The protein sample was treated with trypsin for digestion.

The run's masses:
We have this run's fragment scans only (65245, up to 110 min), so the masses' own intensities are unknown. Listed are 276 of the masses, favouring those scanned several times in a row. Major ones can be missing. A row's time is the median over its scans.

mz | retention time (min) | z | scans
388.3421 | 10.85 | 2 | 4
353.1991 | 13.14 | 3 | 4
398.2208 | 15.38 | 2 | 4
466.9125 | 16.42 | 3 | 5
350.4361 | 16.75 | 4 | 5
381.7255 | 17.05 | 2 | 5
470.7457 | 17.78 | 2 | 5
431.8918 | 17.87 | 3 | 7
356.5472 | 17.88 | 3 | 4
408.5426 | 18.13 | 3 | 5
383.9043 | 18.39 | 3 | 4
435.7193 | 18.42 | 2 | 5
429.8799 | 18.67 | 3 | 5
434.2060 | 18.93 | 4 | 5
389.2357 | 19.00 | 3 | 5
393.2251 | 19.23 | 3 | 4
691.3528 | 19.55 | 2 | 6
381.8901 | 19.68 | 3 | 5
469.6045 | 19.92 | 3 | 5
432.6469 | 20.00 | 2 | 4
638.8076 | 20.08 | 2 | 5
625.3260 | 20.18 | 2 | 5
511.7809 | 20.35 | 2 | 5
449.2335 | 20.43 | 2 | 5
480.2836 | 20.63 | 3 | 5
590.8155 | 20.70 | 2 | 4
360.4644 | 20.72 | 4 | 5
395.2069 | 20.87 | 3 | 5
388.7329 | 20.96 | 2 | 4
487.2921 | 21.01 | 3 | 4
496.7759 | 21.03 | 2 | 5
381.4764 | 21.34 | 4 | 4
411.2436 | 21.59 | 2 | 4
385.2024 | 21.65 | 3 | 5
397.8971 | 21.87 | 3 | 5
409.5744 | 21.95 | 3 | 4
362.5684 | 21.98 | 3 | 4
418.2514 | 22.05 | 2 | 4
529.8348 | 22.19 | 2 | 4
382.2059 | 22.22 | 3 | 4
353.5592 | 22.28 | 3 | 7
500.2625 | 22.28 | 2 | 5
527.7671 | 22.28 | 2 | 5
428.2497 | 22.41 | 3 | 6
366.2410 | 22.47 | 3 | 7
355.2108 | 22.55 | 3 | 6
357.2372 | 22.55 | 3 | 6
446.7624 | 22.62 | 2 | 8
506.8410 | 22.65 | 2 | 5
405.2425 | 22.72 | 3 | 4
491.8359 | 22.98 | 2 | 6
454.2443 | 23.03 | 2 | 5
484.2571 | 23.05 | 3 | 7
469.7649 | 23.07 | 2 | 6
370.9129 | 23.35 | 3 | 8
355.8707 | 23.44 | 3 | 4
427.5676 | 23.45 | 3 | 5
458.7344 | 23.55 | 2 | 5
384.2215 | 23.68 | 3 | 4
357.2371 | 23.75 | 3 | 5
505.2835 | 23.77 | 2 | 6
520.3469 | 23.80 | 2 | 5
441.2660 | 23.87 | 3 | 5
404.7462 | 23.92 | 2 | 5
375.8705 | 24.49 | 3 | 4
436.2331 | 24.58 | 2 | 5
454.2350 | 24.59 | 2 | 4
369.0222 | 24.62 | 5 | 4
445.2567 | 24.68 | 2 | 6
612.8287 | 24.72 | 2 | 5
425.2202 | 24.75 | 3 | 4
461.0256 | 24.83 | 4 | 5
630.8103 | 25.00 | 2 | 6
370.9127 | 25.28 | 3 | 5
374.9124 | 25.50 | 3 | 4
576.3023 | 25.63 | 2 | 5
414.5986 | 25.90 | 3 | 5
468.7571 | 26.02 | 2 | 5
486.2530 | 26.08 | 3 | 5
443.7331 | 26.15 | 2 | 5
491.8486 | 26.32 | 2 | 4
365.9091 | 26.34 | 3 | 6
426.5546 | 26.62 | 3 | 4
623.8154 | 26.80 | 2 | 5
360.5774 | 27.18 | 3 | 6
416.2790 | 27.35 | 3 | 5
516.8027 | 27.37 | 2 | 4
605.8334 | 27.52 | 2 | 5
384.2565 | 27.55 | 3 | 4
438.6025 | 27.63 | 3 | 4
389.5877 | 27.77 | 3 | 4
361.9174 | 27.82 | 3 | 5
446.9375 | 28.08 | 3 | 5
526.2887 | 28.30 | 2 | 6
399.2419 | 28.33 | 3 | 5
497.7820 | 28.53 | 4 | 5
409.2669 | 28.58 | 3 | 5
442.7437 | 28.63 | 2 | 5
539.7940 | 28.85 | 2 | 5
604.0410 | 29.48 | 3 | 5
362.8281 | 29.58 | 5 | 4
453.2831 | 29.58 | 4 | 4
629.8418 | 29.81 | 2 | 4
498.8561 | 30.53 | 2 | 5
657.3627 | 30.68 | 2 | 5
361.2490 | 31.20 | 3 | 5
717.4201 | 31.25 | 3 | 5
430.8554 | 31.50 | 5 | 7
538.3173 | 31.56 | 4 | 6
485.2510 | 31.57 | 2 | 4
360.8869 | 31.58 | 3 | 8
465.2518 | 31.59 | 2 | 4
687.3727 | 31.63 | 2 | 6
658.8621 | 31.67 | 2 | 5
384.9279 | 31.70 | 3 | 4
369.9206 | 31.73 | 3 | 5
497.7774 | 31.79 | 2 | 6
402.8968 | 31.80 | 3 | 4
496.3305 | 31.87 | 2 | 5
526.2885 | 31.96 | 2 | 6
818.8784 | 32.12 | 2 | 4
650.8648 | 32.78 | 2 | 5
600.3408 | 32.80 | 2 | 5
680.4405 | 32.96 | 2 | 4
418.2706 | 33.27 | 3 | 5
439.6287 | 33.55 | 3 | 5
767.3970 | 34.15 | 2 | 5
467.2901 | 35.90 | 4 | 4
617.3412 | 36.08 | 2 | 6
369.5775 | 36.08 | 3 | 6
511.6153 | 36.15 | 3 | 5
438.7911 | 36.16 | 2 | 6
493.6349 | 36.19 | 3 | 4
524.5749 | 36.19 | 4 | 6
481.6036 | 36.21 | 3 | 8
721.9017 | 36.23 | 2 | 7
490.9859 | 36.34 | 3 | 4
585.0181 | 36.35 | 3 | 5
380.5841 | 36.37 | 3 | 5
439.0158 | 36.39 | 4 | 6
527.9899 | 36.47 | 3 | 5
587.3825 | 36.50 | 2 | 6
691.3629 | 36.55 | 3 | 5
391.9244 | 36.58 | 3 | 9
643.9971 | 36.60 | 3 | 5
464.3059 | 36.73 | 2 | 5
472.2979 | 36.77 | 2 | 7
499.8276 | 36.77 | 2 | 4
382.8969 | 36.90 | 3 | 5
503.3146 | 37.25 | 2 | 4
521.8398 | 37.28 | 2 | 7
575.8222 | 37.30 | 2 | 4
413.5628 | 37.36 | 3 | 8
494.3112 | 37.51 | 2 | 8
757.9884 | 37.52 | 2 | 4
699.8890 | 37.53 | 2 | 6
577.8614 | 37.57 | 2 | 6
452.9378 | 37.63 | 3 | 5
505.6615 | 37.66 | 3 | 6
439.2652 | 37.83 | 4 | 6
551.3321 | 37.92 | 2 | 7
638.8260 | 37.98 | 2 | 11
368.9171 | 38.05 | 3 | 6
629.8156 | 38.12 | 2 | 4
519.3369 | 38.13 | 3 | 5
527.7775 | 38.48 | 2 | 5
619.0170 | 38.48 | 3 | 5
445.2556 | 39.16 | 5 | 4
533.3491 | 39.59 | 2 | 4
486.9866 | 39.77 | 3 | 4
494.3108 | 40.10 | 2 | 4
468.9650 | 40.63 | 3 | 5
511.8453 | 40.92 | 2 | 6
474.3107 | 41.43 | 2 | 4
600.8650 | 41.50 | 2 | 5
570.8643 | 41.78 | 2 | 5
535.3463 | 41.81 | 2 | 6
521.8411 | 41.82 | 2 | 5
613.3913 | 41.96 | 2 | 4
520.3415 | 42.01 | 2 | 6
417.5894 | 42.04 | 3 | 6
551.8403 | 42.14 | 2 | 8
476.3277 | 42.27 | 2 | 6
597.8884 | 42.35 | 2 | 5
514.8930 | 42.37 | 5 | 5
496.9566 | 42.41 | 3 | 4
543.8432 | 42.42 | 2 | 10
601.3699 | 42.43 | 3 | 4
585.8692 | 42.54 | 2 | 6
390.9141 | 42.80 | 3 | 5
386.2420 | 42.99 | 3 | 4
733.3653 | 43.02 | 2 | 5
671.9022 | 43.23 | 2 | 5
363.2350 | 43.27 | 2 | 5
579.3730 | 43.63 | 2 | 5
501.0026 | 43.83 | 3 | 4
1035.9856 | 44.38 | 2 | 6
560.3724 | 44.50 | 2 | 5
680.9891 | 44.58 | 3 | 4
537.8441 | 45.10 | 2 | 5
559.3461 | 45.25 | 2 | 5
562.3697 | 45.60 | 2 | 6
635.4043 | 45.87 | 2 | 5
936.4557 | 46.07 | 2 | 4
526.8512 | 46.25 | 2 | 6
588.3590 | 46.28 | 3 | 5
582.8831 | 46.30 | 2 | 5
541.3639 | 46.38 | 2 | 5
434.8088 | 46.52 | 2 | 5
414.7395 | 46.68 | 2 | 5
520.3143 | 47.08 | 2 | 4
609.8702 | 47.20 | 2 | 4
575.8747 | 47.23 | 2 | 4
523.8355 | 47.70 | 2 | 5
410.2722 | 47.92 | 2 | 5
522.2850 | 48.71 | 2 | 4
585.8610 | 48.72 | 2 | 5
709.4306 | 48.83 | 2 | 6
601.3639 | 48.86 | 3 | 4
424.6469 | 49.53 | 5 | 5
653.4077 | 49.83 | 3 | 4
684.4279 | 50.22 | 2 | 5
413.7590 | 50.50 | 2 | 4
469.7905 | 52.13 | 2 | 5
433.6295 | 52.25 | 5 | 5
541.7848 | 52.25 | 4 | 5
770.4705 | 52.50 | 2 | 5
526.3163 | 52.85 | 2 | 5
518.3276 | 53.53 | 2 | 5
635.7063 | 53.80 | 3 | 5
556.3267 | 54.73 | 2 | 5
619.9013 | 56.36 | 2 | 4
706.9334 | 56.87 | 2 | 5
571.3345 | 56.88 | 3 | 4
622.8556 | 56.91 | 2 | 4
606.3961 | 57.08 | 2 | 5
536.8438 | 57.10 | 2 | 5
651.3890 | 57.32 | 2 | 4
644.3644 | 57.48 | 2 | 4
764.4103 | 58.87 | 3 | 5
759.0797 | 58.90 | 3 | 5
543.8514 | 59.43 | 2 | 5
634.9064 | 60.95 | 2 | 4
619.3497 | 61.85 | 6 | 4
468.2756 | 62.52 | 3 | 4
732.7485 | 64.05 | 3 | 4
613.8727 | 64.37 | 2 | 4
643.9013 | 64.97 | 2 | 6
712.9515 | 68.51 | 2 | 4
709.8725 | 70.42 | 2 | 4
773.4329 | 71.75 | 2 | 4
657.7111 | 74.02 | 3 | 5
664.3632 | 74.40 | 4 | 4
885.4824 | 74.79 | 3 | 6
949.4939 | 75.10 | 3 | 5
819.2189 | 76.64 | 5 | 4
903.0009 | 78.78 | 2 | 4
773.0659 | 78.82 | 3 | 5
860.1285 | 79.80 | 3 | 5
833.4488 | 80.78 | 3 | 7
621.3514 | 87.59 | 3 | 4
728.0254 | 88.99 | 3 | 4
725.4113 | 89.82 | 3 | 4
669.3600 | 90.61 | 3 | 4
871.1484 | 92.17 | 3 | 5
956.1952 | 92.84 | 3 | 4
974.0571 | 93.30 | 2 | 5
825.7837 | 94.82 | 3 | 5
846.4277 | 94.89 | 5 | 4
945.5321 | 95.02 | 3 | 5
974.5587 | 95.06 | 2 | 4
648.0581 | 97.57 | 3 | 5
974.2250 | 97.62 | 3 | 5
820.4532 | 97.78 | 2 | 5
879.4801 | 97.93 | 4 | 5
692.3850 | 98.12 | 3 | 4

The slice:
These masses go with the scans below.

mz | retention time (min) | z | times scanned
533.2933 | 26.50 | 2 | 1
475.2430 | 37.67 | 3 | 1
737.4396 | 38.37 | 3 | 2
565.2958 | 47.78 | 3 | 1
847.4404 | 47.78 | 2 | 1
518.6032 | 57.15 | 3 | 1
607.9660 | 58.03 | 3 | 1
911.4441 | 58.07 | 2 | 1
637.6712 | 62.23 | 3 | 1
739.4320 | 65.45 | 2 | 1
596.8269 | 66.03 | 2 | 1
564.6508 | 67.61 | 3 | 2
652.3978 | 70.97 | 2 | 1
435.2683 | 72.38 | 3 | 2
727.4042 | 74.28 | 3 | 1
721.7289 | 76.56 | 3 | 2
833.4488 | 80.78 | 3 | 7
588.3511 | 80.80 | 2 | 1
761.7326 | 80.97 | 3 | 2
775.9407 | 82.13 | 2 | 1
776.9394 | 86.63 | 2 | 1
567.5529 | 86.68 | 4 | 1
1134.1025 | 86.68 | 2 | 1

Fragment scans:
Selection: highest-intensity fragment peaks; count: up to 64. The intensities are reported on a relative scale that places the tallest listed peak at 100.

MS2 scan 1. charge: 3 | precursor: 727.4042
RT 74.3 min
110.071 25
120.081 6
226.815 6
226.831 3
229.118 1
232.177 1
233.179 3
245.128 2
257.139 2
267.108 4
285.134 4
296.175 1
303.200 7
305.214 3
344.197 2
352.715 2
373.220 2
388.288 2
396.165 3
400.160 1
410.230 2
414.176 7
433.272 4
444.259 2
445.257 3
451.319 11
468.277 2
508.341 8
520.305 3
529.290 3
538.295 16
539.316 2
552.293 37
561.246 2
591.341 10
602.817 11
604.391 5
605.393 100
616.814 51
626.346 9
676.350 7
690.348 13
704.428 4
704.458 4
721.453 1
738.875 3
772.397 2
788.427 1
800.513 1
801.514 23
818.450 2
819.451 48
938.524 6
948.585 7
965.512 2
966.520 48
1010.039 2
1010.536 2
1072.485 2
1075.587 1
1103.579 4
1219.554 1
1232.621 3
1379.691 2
Peptide: [TMTpro]-QSALDFHEFPVPGK[TMTpro], 99%
Ions assigned:
m/z 110.071: imm H
m/z 120.081: imm F
m/z 229.118: int LD
m/z 245.128: int FP
m/z 257.139: int FH-CO
m/z 267.108: int HE
m/z 285.134: int FH
m/z 303.200: y3++
m/z 305.214: tag ion
m/z 344.197: int FPV
m/z 396.165: int FHE-H2O
m/z 400.160: int DFH
m/z 414.176: int FHE
m/z 433.272: b1
m/z 451.319: y1
m/z 508.341: y2
m/z 520.305: b2
m/z 539.316: y7++
m/z 552.293: b7++
m/z 561.246: int FHEF
m/z 591.341: b3
m/z 605.393: y3
m/z 616.814: b8++
m/z 690.348: b9++
m/z 704.428: b4
m/z 704.458: y4
m/z 738.875: b10++
m/z 801.514: y5
m/z 819.451: b5
m/z 938.524: a6
m/z 948.585: y6
m/z 966.520: b6
m/z 1075.587: a7
m/z 1103.579: b7
m/z 1232.621: b8
m/z 1379.691: b9

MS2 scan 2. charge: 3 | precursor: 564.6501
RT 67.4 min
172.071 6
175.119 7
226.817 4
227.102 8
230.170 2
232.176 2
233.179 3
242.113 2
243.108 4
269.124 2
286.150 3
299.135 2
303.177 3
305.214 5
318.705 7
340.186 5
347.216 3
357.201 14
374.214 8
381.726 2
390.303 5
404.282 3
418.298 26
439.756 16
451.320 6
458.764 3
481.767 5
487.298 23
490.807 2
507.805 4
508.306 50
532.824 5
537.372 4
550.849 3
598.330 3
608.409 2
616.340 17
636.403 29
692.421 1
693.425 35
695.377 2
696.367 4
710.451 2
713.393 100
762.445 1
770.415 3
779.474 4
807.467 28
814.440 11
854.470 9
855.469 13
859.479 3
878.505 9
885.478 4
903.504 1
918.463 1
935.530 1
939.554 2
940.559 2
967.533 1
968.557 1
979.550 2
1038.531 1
Peptide: [TMTpro]-LFAGNATPELAQR, 99%
Ions assigned:
m/z 172.071: int GN
m/z 175.119: y1
m/z 227.102: int PE
m/z 243.108: int AGN
m/z 286.150: y2-NH3
m/z 303.177: y2
m/z 305.214: tag ion
m/z 340.186: int PEL
m/z 357.201: y6++
m/z 374.214: y3
m/z 390.303: a1
m/z 418.298: b1
m/z 487.298: y4
m/z 537.372: a2
m/z 598.330: y5-H2O
m/z 608.409: a3
m/z 616.340: y5
m/z 636.403: b3
m/z 693.425: b4
m/z 695.377: y6-H2O
m/z 696.367: y6-NH3
m/z 713.393: y6
m/z 779.474: a5
m/z 807.467: b5
m/z 814.440: y7
m/z 878.505: b6
m/z 885.478: y8
m/z 979.550: b7
m/z 1038.531: y10-H2O

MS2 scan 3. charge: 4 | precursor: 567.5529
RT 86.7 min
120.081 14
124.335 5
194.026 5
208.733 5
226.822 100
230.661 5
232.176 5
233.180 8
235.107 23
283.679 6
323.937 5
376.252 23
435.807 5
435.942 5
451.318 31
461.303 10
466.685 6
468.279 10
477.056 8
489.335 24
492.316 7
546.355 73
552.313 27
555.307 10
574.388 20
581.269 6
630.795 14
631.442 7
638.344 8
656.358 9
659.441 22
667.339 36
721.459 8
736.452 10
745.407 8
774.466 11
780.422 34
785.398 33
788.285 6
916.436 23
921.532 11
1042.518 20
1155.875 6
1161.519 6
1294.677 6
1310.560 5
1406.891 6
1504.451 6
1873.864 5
Peptide: [TMTpro]-YSTEMMNVISAGLDK[TMTpro], 99%
Ions assigned:
m/z 283.679: y2++
m/z 451.318: y1
m/z 468.279: b1
m/z 555.307: b2
m/z 638.344: b3-H2O
m/z 656.358: b3
m/z 736.452: y4
m/z 785.398: b4
m/z 916.436: b5
m/z 1161.519: b7

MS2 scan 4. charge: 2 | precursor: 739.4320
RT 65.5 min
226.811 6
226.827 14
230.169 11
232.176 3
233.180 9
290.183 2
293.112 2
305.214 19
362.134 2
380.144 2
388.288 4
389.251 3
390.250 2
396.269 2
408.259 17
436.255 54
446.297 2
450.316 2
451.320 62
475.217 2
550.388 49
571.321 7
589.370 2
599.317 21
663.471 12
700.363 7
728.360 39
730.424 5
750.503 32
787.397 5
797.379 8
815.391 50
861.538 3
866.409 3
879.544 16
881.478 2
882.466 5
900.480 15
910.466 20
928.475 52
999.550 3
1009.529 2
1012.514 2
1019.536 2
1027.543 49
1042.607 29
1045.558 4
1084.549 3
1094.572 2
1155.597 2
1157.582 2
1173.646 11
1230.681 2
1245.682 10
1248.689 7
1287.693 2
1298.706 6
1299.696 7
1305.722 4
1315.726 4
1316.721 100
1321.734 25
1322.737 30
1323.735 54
Peptide: [TMTpro]-MYESIVK[TMTpro], 99%
Ions assigned:
m/z 293.112: int YE
m/z 305.214: tag ion
m/z 362.134: int YES-H2O
m/z 380.144: int YES
m/z 408.259: a1
m/z 436.255: b1
m/z 451.320: y1
m/z 550.388: y2
m/z 571.321: a2
m/z 599.317: b2
m/z 663.471: y3
m/z 700.363: a3
m/z 728.360: b3
m/z 730.424: parent-H2O++
m/z 750.503: y4
m/z 787.397: a4
m/z 797.379: b4-H2O
m/z 815.391: b4
m/z 861.538: y5-H2O
m/z 879.544: y5
m/z 900.480: a5
m/z 910.466: b5-H2O
m/z 928.475: b5
m/z 999.550: a6
m/z 1009.529: b6-H2O
m/z 1027.543: b6
m/z 1042.607: y6

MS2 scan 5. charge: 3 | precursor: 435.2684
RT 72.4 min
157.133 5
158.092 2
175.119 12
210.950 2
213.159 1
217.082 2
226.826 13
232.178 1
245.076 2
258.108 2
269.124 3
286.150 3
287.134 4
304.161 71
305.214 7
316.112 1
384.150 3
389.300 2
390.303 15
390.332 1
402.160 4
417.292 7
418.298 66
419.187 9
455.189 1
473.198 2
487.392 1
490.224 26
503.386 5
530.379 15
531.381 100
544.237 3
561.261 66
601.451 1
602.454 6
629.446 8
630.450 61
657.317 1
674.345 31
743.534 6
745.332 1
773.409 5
Peptide: [TMTpro]-ILVIAADER, 99%
Ions assigned:
m/z 158.092: y1-NH3
m/z 175.119: y1
m/z 213.159: int LV
m/z 217.082: int DE-CO
m/z 245.076: int DE
m/z 258.108: int AAD
m/z 286.150: y2-H2O
m/z 287.134: y2-NH3
m/z 304.161: y2
m/z 305.214: tag ion
m/z 316.112: int ADE
m/z 390.303: a1
m/z 402.160: y3-NH3
m/z 418.298: b1
m/z 419.187: y3
m/z 473.198: y4-NH3
m/z 490.224: y4
m/z 503.386: a2
m/z 531.381: b2
m/z 544.237: y5-NH3
m/z 561.261: y5
m/z 602.454: a3
m/z 630.450: b3
m/z 657.317: y6-NH3
m/z 674.345: y6
m/z 743.534: b4
m/z 773.409: y7

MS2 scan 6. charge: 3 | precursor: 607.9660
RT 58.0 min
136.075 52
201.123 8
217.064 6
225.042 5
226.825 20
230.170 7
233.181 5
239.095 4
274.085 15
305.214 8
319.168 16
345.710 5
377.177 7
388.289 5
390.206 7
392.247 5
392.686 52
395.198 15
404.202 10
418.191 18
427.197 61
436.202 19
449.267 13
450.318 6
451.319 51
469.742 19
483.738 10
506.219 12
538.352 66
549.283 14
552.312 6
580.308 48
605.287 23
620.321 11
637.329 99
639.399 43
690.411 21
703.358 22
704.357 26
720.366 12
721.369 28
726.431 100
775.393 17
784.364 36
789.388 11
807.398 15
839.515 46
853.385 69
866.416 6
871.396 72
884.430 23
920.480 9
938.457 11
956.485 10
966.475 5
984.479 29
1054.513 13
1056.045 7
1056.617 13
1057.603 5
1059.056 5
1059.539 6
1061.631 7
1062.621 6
Peptide: [TMTpro]-EDATYYAVVESDR, 99%
Ions assigned:
m/z 136.075: imm Y
m/z 305.214: tag ion
m/z 377.177: y3
m/z 506.219: y4
m/z 549.283: b2
m/z 605.287: y5
m/z 620.321: b3
m/z 703.358: b4-H2O
m/z 704.357: y6
m/z 721.369: b4
m/z 775.393: y7
m/z 866.416: b5-H2O
m/z 884.430: b5
m/z 938.457: y8

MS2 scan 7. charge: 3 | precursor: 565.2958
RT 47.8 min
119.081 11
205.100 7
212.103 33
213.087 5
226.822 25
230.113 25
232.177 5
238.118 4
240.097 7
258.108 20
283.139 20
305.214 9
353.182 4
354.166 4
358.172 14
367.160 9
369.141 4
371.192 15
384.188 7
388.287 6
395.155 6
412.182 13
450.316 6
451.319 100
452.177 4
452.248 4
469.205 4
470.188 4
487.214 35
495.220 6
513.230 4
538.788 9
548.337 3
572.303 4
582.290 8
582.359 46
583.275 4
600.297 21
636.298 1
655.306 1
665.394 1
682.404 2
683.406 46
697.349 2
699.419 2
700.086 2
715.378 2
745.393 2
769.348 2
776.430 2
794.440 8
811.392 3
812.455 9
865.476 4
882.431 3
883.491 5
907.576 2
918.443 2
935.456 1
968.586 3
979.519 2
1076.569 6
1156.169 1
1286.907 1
Peptide: TQQEIPNAETMK[TMTpro], 99%
Ions assigned:
m/z 212.103: b2-H2O
m/z 213.087: b2-NH3
m/z 230.113: b2
m/z 240.097: int QE-H2O
m/z 258.108: int QE
m/z 283.139: int PNA
m/z 305.214: tag ion
m/z 353.182: int QEI-H2O
m/z 358.172: b3
m/z 371.192: int QEI
m/z 412.182: int PNAE
m/z 451.319: y1
m/z 469.205: b4-H2O
m/z 470.188: b4-NH3
m/z 487.214: b4
m/z 513.230: int PNAET
m/z 538.788: y7-H2O++
m/z 572.303: a5
m/z 582.290: b5-H2O
m/z 582.359: y2
m/z 583.275: b5-NH3
m/z 600.297: b5
m/z 665.394: y3-H2O
m/z 683.406: y3
m/z 697.349: b6
m/z 794.440: y4-H2O
m/z 811.392: b7
m/z 812.455: y4
m/z 865.476: y5-H2O
m/z 882.431: b8
m/z 883.491: y5
m/z 979.519: y6-H2O
m/z 1076.569: y7-H2O

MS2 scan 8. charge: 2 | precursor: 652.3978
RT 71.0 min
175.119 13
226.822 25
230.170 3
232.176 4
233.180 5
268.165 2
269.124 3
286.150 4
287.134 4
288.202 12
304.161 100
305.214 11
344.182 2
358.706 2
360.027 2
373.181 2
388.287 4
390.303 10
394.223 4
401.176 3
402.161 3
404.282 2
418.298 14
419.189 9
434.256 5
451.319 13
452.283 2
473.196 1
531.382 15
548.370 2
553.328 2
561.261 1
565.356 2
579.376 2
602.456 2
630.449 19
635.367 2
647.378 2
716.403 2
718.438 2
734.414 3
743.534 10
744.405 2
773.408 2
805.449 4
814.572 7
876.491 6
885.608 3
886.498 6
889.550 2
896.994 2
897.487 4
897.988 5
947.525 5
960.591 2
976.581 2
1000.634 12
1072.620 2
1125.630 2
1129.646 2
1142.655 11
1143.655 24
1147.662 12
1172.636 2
Same neutral mass as scan 5, at another charge. Shared peaks include that scan's b2, b3, b4, y1, y2, y3, y5 and y7.
Peptide: [TMTpro]-ILVIAADER, 99%
Ions assigned:
m/z 175.119: y1
m/z 286.150: y2-H2O
m/z 287.134: y2-NH3
m/z 304.161: y2
m/z 305.214: tag ion
m/z 390.303: a1
m/z 401.176: y3-H2O
m/z 402.161: y3-NH3
m/z 418.298: b1
m/z 419.189: y3
m/z 473.196: y4-NH3
m/z 531.382: b2
m/z 561.261: y5
m/z 602.456: a3
m/z 630.449: b3
m/z 743.534: b4
m/z 773.408: y7
m/z 814.572: b5
m/z 885.608: b6
m/z 886.498: y8
m/z 1000.634: b7

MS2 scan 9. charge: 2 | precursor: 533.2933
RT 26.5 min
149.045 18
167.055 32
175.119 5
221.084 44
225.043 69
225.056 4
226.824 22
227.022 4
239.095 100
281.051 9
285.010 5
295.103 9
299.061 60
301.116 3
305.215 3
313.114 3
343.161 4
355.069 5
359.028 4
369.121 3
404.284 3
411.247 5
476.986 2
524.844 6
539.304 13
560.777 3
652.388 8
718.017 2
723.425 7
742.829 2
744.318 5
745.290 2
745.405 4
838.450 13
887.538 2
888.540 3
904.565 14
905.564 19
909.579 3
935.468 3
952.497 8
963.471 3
Peptide: unknown

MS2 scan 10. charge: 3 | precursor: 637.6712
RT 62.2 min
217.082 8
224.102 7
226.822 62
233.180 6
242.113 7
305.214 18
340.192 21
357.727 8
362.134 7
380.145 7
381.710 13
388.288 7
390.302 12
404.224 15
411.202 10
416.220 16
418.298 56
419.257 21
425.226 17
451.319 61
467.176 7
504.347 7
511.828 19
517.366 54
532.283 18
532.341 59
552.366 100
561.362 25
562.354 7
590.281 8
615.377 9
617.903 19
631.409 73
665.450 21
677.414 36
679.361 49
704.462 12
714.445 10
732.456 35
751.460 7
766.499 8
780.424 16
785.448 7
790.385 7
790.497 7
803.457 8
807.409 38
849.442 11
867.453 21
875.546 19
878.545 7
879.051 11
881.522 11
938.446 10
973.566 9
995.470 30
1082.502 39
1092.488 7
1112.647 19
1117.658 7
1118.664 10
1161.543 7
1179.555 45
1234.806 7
Peptide: [TMTpro]-LVNTPSGMQFQTQR, 99%
Ions assigned:
m/z 224.102: int PSG-H2O
m/z 242.113: int PSG
m/z 305.214: tag ion
m/z 390.302: a1
m/z 404.224: y3
m/z 418.298: b1
m/z 517.366: b2
m/z 532.283: y4
m/z 590.281: y10++
m/z 631.409: b3
m/z 704.462: a4
m/z 714.445: b4-H2O
m/z 732.456: b4
m/z 790.385: y6-NH3
m/z 807.409: y6
m/z 938.446: y7
m/z 973.566: b7
m/z 995.470: y8
m/z 1082.502: y9
m/z 1161.543: y10-H2O
m/z 1179.555: y10
Probable co-eluting peptide: [TMTpro]-NLM[Oxidation]TSYDTLTK[TMTpro], charge 3, m/z 637.68; its peaks: y1 451.319, b2 532.341, y2 552.366, y3 665.450, y4 766.499, b4 780.424, b5 867.453, y5 881.522

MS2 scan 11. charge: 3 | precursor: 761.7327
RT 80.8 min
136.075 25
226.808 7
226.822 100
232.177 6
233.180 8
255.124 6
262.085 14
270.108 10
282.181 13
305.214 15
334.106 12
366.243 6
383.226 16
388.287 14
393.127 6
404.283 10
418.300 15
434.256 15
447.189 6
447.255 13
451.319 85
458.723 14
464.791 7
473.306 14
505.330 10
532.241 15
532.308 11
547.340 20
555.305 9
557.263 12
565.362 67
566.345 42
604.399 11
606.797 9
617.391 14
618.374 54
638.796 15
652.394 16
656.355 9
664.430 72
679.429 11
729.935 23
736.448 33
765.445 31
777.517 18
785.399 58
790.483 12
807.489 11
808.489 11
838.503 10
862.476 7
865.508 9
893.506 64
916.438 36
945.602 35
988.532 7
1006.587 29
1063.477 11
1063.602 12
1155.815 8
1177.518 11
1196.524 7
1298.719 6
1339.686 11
Compared with scan 3, the neutral mass is about 15.99 Da heavier. Shared peaks include scan 3's b2, b3, b4, b5, y1 and y4. Shifted by that mass: scan 3's b7 to 1177.518.
Peptide: [TMTpro]-YSTEMM[Oxidation]NVISAGLDK[TMTpro], 99%
Ions assigned:
m/z 136.075: imm Y
m/z 305.214: tag ion
m/z 393.127: int MM[Oxidation]N
m/z 451.319: y1
m/z 555.305: b2
m/z 566.345: y2
m/z 656.355: b3
m/z 679.429: y3
m/z 736.448: y4
m/z 785.399: b4
m/z 807.489: y5
m/z 916.438: b5
m/z 1063.477: b6
m/z 1177.518: b7
Probable co-eluting peptide: [TMTpro]-ELAFQIGM[Oxidation]EPAIVNK[TMTpro], charge 3, m/z 762.10; its peaks: b2 547.340, y2 565.362, b3 618.374, y3 664.430, b4 765.445, y4 777.517, b5 893.506, y6 945.602, b6 1006.587, b7 1063.602, b9 1339.686

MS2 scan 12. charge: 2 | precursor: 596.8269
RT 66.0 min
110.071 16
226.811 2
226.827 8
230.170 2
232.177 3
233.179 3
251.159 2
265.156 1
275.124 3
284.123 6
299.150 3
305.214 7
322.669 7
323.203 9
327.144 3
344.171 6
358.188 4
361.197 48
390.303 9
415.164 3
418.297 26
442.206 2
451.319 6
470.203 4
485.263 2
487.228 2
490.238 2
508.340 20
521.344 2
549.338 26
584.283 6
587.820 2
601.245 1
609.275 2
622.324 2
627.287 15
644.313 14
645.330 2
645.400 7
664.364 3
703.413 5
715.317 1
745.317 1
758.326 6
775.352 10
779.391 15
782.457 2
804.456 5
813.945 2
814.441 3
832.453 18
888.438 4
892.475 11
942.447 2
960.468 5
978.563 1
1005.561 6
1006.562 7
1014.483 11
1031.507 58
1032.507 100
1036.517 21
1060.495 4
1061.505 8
Peptide: [TMTpro]-IMPGEWR, 90%
Ions assigned:
m/z 284.123: int PGE
m/z 305.214: tag ion
m/z 344.171: y2-NH3
m/z 361.197: y2
m/z 390.303: a1
m/z 415.164: int MPGE
m/z 418.297: b1
m/z 470.203: int PGEW
m/z 490.238: y3
m/z 521.344: a2
m/z 549.338: b2
m/z 587.820: parent-H2O++
m/z 627.287: y5-NH3
m/z 644.313: y5
m/z 703.413: b4
m/z 758.326: y6-NH3
m/z 775.352: y6
m/z 804.456: a5
m/z 814.441: b5-H2O
m/z 832.453: b5
Probable co-eluting peptide: [TMTpro]-IMDDLIHHGK[TMTpro], charge 3, m/z 596.34; its peaks: y1 451.319, y2 508.340, y3 645.400, b3 664.364, b4 779.391, y4 782.457, b5 892.475, b6 1005.561

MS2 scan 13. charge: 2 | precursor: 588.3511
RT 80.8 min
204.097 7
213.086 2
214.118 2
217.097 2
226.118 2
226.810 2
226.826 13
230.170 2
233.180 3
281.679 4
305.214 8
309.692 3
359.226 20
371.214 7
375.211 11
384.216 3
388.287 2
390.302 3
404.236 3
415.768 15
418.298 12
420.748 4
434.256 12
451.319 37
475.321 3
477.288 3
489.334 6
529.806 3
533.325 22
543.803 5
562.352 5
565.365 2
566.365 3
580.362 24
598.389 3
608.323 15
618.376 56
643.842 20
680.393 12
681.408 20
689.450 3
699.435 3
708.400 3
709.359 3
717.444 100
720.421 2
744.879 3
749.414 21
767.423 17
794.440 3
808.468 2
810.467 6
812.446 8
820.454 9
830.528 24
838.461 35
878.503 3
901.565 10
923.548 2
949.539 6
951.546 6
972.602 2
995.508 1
Peptide: [TMTpro]-LAEVLAAAN, 99%
Ions assigned:
m/z 204.097: y2
m/z 214.118: int AAA
m/z 305.214: tag ion
m/z 390.302: a1
m/z 418.298: b1
m/z 489.334: b2
m/z 618.376: b3
m/z 689.450: a4
m/z 699.435: b4-H2O
m/z 717.444: b4
m/z 830.528: b5
m/z 901.565: b6
m/z 972.602: b7

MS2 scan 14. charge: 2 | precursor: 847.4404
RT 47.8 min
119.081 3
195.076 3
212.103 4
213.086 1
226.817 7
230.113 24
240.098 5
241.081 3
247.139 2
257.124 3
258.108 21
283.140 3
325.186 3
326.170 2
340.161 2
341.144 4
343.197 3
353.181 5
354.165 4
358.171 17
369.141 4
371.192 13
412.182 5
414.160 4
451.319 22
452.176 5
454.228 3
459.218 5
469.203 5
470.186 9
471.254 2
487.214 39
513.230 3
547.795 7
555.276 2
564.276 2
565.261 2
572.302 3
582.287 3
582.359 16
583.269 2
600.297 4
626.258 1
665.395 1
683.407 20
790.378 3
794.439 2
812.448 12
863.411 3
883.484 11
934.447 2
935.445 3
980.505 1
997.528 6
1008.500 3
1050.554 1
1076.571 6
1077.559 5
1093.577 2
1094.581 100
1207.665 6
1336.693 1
The same neutral mass as scan 7, in a different charge state and at about the same time. Recurring here: scan 7's b3, b4, b5, y1, y2, y3, y4 and y5.
Peptide: TQQEIPNAETMK[TMTpro], 99%
Ions assigned:
m/z 212.103: b2-H2O
m/z 213.086: b2-NH3
m/z 230.113: b2
m/z 240.098: int QE-H2O
m/z 257.124: int QQ
m/z 258.108: int QE
m/z 283.140: int PNA
m/z 325.186: int IPN
m/z 340.161: b3-H2O
m/z 341.144: b3-NH3
m/z 353.181: int QEI-H2O
m/z 358.171: b3
m/z 371.192: int QEI
m/z 412.182: int PNAE
m/z 451.319: y1
m/z 454.228: int EIPN
m/z 459.218: a4
m/z 469.203: b4-H2O
m/z 470.186: b4-NH3
m/z 487.214: b4
m/z 513.230: int PNAET
m/z 547.795: y7++
m/z 572.302: a5
m/z 582.287: b5-H2O
m/z 582.359: y2
m/z 583.269: b5-NH3
m/z 600.297: b5
m/z 665.395: y3-H2O
m/z 683.407: y3
m/z 794.439: y4-H2O
m/z 812.448: y4
m/z 883.484: y5
m/z 980.505: y6-NH3
m/z 997.528: y6
m/z 1076.571: y7-H2O
m/z 1077.559: y7-NH3
m/z 1094.581: y7
m/z 1207.665: y8

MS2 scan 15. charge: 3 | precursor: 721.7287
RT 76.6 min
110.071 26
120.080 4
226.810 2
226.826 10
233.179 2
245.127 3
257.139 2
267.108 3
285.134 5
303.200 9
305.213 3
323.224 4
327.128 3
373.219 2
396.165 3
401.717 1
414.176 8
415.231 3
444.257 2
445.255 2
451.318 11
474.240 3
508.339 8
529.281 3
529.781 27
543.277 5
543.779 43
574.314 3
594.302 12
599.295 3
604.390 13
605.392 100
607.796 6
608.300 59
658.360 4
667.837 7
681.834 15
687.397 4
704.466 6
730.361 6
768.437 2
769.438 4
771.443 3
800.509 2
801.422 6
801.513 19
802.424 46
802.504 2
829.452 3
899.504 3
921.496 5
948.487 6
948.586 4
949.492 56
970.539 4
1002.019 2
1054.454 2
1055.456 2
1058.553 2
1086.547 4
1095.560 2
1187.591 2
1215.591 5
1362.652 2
Against scan 1, this peptide measures about 17.03 Da lighter. Shared peaks include scan 1's y1, y2, y3, y3++, y4, y5 and y6. Moved by the same mass: scan 1's b3 to 574.314, b4 to 687.397, b5 to 802.424, b6 to 949.492, b7 to 1086.547.
Peptide: [TMTpro]-Q[Ammonia-loss]SALDFHEFPVPGK[TMTpro], 70% / something unlisted, 30%
Ions assigned:
m/z 110.071: imm H
m/z 120.080: imm F
m/z 245.127: int FP
m/z 257.139: int FH-CO
m/z 267.108: int HE
m/z 285.134: int FH
m/z 303.200: y3++
m/z 305.213: tag ion
m/z 396.165: int FHE-H2O
m/z 414.176: int FHE
m/z 451.318: y1
m/z 508.339: y2
m/z 543.779: b7++
m/z 574.314: b3
m/z 599.295: b8-H2O++
m/z 605.392: y3
m/z 608.300: b8++
m/z 681.834: b9++
m/z 687.397: b4
m/z 704.466: y4
m/z 730.361: b10++
m/z 801.513: y5
m/z 802.424: b5
m/z 921.496: a6
m/z 948.586: y6
m/z 949.492: b6
m/z 1058.553: a7
m/z 1086.547: b7
m/z 1187.591: a8
m/z 1215.591: b8
m/z 1362.652: b9

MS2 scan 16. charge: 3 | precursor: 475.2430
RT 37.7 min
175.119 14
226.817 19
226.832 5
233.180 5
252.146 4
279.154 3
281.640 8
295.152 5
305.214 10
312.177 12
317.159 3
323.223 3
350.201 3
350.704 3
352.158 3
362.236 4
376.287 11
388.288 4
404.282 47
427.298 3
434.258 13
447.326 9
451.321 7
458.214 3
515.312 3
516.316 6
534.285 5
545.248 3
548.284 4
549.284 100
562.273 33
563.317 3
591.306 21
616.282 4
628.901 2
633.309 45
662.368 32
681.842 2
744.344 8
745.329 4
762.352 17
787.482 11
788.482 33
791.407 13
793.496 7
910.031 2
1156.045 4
Peptide: [TMTpro]-EDLEASYHR, 99%
Ions assigned:
m/z 175.119: y1
m/z 281.640: y4++
m/z 295.152: y2-NH3
m/z 305.214: tag ion
m/z 312.177: y2
m/z 317.159: y5++
m/z 434.258: b1
m/z 458.214: y3-NH3
m/z 545.248: y4-NH3
m/z 549.284: b2
m/z 562.273: y4
m/z 616.282: y5-NH3
m/z 633.309: y5
m/z 662.368: b3
m/z 744.344: y6-H2O
m/z 745.329: y6-NH3
m/z 762.352: y6
m/z 791.407: b4

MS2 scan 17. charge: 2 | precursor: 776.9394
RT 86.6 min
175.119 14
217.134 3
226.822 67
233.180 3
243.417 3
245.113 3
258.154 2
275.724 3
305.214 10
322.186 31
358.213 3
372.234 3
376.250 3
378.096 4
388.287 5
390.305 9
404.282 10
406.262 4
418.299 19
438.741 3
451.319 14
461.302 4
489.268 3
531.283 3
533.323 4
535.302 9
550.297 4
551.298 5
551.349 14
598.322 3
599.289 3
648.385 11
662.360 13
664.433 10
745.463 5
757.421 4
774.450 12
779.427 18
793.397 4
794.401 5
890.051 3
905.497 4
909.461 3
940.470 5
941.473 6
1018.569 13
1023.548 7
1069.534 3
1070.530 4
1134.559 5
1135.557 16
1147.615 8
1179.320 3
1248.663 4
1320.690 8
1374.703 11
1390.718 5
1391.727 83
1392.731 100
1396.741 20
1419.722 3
Peptide: [TMTpro]-TEIMPFLLER, 99%
Ions assigned:
m/z 175.119: y1
m/z 305.214: tag ion
m/z 406.262: b1
m/z 535.302: b2
m/z 648.385: b3
m/z 757.421: y6-NH3
m/z 774.450: y6
m/z 779.427: b4
m/z 905.497: y7
m/z 1018.569: y8
m/z 1023.548: b6
m/z 1147.615: y9

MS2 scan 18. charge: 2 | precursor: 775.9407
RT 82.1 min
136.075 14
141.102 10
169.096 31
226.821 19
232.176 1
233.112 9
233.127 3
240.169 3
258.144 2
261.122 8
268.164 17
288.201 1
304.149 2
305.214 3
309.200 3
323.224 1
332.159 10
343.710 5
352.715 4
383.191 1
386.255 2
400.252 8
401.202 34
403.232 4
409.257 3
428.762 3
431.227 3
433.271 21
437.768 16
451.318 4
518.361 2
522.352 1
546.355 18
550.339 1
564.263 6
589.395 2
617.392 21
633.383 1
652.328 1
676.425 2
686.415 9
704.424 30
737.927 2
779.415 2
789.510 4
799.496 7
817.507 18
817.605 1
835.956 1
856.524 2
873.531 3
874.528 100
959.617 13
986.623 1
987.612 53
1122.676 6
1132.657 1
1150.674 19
Peptide: [TMTpro]-QIASLGIYPAVD, 99%
Ions assigned:
m/z 136.075: imm Y
m/z 141.102: int PA-CO
m/z 169.096: int PA
m/z 233.112: y2
m/z 233.127: int YP-CO
m/z 258.144: int SLG
m/z 261.122: int YP
m/z 268.164: int PAV
m/z 304.149: y3
m/z 305.214: tag ion
m/z 332.159: int YPA
m/z 383.191: y4-H2O
m/z 401.202: y4
m/z 431.227: int GIYP
m/z 433.271: b1
m/z 518.361: a2
m/z 546.355: b2
m/z 564.263: y5
m/z 589.395: a3
m/z 617.392: b3
m/z 676.425: a4
m/z 686.415: b4-H2O
m/z 704.424: b4
m/z 789.510: a5
m/z 799.496: b5-H2O
m/z 817.507: b5
m/z 856.524: b6-H2O
m/z 874.528: b6
m/z 959.617: a7
m/z 987.612: b7
m/z 1122.676: a8
m/z 1132.657: b8-H2O
m/z 1150.674: b8

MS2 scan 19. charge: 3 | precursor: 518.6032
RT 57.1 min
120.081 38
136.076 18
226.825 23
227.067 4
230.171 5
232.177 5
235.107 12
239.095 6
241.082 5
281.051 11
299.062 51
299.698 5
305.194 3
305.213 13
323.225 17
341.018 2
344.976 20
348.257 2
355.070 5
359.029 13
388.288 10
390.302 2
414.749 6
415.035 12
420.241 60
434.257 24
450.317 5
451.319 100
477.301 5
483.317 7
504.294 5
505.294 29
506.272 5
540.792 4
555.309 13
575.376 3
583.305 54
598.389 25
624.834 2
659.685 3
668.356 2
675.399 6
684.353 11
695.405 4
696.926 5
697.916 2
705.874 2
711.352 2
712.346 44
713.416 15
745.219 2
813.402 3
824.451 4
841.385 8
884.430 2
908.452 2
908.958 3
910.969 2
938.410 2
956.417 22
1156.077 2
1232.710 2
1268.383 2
Peptide: [TMTpro]-DYEEDFK[TMTpro], 99%
Ions assigned:
m/z 120.081: imm F
m/z 136.076: imm Y
m/z 299.698: y2++
m/z 305.213: tag ion
m/z 420.241: b1
m/z 451.319: y1
m/z 555.309: a2
m/z 583.305: b2
m/z 598.389: y2
m/z 684.353: a3
m/z 695.405: y3-H2O
m/z 712.346: b3
m/z 713.416: y3
m/z 824.451: y4-H2O
m/z 841.385: b4
m/z 938.410: b5-H2O
m/z 956.417: b5

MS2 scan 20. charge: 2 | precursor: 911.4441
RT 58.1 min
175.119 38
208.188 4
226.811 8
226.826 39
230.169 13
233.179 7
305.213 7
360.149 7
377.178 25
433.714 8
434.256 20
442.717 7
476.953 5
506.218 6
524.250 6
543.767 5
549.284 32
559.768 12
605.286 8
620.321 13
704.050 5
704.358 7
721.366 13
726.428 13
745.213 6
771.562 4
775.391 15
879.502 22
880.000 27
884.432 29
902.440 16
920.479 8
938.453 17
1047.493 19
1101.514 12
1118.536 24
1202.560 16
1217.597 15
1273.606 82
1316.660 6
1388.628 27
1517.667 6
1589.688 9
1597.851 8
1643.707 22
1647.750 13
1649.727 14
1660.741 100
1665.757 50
Same neutral mass as scan 6, at another charge and at about the same time. The peaks in common include scan 6's b4, b5, y3, y4, y5, y6, y7 and y8.
Peptide: [TMTpro]-EDATYYAVVESDR, 99%
Ions assigned:
m/z 175.119: y1
m/z 305.213: tag ion
m/z 360.149: y3-NH3
m/z 377.178: y3
m/z 434.256: b1
m/z 506.218: y4
m/z 549.284: b2
m/z 605.286: y5
m/z 620.321: b3
m/z 704.358: y6
m/z 721.366: b4
m/z 775.391: y7
m/z 884.432: b5
m/z 902.440: parent-H2O++
m/z 938.453: y8
m/z 1047.493: b6
m/z 1101.514: y9
m/z 1118.536: b7
m/z 1202.560: y10
m/z 1217.597: b8
m/z 1273.606: y11
m/z 1316.660: b9
m/z 1388.628: y12
m/z 1647.750: b12

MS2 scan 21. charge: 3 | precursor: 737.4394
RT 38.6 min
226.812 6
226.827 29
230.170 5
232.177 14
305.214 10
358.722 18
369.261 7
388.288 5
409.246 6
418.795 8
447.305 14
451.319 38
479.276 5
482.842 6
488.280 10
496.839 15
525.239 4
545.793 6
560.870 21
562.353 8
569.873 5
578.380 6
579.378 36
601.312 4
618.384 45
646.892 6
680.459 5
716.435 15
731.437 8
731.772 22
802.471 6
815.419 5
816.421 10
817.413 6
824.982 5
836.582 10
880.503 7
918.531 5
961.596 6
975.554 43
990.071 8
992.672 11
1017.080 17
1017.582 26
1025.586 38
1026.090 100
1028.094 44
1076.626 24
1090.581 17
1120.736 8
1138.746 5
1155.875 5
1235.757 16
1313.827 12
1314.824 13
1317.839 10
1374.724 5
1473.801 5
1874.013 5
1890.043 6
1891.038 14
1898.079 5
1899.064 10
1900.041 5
Peptide: [TMTpro]-K[TMTpro]VGVQN[Deamidated]GTTHQK[TMTpro], 99%
Ions assigned:
m/z 305.214: tag ion
m/z 358.722: y3++
m/z 369.261: b1++
m/z 409.246: y4++
m/z 418.795: b2++
m/z 447.305: b3++
m/z 451.319: y1
m/z 479.276: y6-H2O++
m/z 488.280: y6++
m/z 496.839: b4++
m/z 545.793: y7++
m/z 560.870: b5++
m/z 562.353: y2-NH3
m/z 579.378: y2
m/z 601.312: y8-NH3++
m/z 618.384: b6++
m/z 646.892: b7++
m/z 716.435: y3
m/z 731.437: parent-H2O+++
m/z 836.582: b2
m/z 880.503: b11++
m/z 918.531: y5
m/z 975.554: y6
m/z 992.672: b4
m/z 1090.581: y7
m/z 1120.736: b5
m/z 1235.757: b6
m/z 1374.724: y10
m/z 1473.801: y11

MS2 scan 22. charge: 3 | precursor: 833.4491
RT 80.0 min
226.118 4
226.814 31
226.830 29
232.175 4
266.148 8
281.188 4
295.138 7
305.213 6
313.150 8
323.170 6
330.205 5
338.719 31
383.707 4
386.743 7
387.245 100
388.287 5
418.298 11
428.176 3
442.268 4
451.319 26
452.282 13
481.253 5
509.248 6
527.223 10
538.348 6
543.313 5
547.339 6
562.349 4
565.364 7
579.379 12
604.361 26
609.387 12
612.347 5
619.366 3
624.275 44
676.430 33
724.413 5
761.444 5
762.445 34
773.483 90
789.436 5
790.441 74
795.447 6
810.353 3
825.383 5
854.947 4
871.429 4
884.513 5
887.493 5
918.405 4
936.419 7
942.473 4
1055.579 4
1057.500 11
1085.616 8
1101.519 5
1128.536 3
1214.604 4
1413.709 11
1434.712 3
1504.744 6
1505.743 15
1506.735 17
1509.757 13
Peptide: [TMTpro]-IEGWPPAGWDPSQPPQK[TMTpro], 99%
Ions assigned:
m/z 226.118: int QP
m/z 266.148: int PPA
m/z 295.138: int PSQ-H2O
m/z 305.213: tag ion
m/z 313.150: int PSQ
m/z 323.170: int QPP
m/z 330.205: y3-NH3++
m/z 338.719: y3++
m/z 387.245: y4++
m/z 418.298: b1
m/z 428.176: int DPSQ
m/z 451.319: y1
m/z 509.248: int PPAGW
m/z 527.223: int PAGWD
m/z 543.313: y7++
m/z 547.339: b2
m/z 562.349: y2-NH3
m/z 579.379: y2
m/z 604.361: b3
m/z 624.275: int PPAGWD
m/z 676.430: y3
m/z 762.445: a4
m/z 773.483: y4
m/z 790.441: b4
m/z 854.947: y13++
m/z 884.513: y5-NH3
m/z 887.493: b5
m/z 1055.579: b7
m/z 1085.616: y7
m/z 1413.709: b10

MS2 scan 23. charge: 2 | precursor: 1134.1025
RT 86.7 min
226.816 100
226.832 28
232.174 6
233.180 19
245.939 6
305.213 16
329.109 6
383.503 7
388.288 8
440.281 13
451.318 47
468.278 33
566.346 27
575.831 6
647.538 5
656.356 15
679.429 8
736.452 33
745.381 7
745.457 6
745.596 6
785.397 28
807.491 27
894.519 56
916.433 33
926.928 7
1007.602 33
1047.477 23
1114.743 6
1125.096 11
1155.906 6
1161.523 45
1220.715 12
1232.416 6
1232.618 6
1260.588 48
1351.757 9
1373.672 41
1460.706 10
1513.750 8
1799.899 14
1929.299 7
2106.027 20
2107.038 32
Same neutral mass as scan 3, at another charge and at about the same time. The peaks in common include that scan's b1, b3, b4, b5, b7, y1 and y4.
Peptide: [TMTpro]-YSTEMMNVISAGLDK[TMTpro], 99%
Ions assigned:
m/z 305.213: tag ion
m/z 440.281: a1
m/z 451.318: y1
m/z 468.278: b1
m/z 566.346: y2
m/z 656.356: b3
m/z 679.429: y3
m/z 736.452: y4
m/z 785.397: b4
m/z 807.491: y5
m/z 894.519: y6
m/z 916.433: b5
m/z 1007.602: y7
m/z 1047.477: b6
m/z 1125.096: parent-H2O++
m/z 1161.523: b7
m/z 1220.715: y9
m/z 1260.588: b8
m/z 1351.757: y10
m/z 1373.672: b9
m/z 1460.706: b10

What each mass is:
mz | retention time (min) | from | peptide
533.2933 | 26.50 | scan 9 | unlabelled
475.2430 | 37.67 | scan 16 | [TMTpro]-EDLEASYHR
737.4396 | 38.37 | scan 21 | [TMTpro]-K[TMTpro]VGVQN[Deamidated]GTTHQK[TMTpro]
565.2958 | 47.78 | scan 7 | TQQEIPNAETMK[TMTpro]
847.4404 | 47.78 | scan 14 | TQQEIPNAETMK[TMTpro]
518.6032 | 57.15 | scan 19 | [TMTpro]-DYEEDFK[TMTpro]
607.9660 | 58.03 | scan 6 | [TMTpro]-EDATYYAVVESDR
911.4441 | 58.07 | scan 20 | [TMTpro]-EDATYYAVVESDR
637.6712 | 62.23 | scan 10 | [TMTpro]-LVNTPSGMQFQTQR
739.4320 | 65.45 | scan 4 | [TMTpro]-MYESIVK[TMTpro]
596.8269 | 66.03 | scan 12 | [TMTpro]-IMPGEWR
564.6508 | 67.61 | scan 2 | [TMTpro]-LFAGNATPELAQR
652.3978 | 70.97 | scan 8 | [TMTpro]-ILVIAADER
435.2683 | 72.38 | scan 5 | [TMTpro]-ILVIAADER
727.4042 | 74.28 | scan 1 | [TMTpro]-QSALDFHEFPVPGK[TMTpro]
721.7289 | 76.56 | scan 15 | [TMTpro]-Q[Ammonia-loss]SALDFHEFPVPGK[TMTpro] (uncertain)
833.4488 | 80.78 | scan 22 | [TMTpro]-IEGWPPAGWDPSQPPQK[TMTpro]
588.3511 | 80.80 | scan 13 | [TMTpro]-LAEVLAAAN
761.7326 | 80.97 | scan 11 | [TMTpro]-YSTEMM[Oxidation]NVISAGLDK[TMTpro]
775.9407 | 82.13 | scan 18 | [TMTpro]-QIASLGIYPAVD
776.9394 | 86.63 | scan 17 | [TMTpro]-TEIMPFLLER
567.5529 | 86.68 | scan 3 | [TMTpro]-YSTEMMNVISAGLDK[TMTpro]
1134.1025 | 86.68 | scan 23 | [TMTpro]-YSTEMMNVISAGLDK[TMTpro]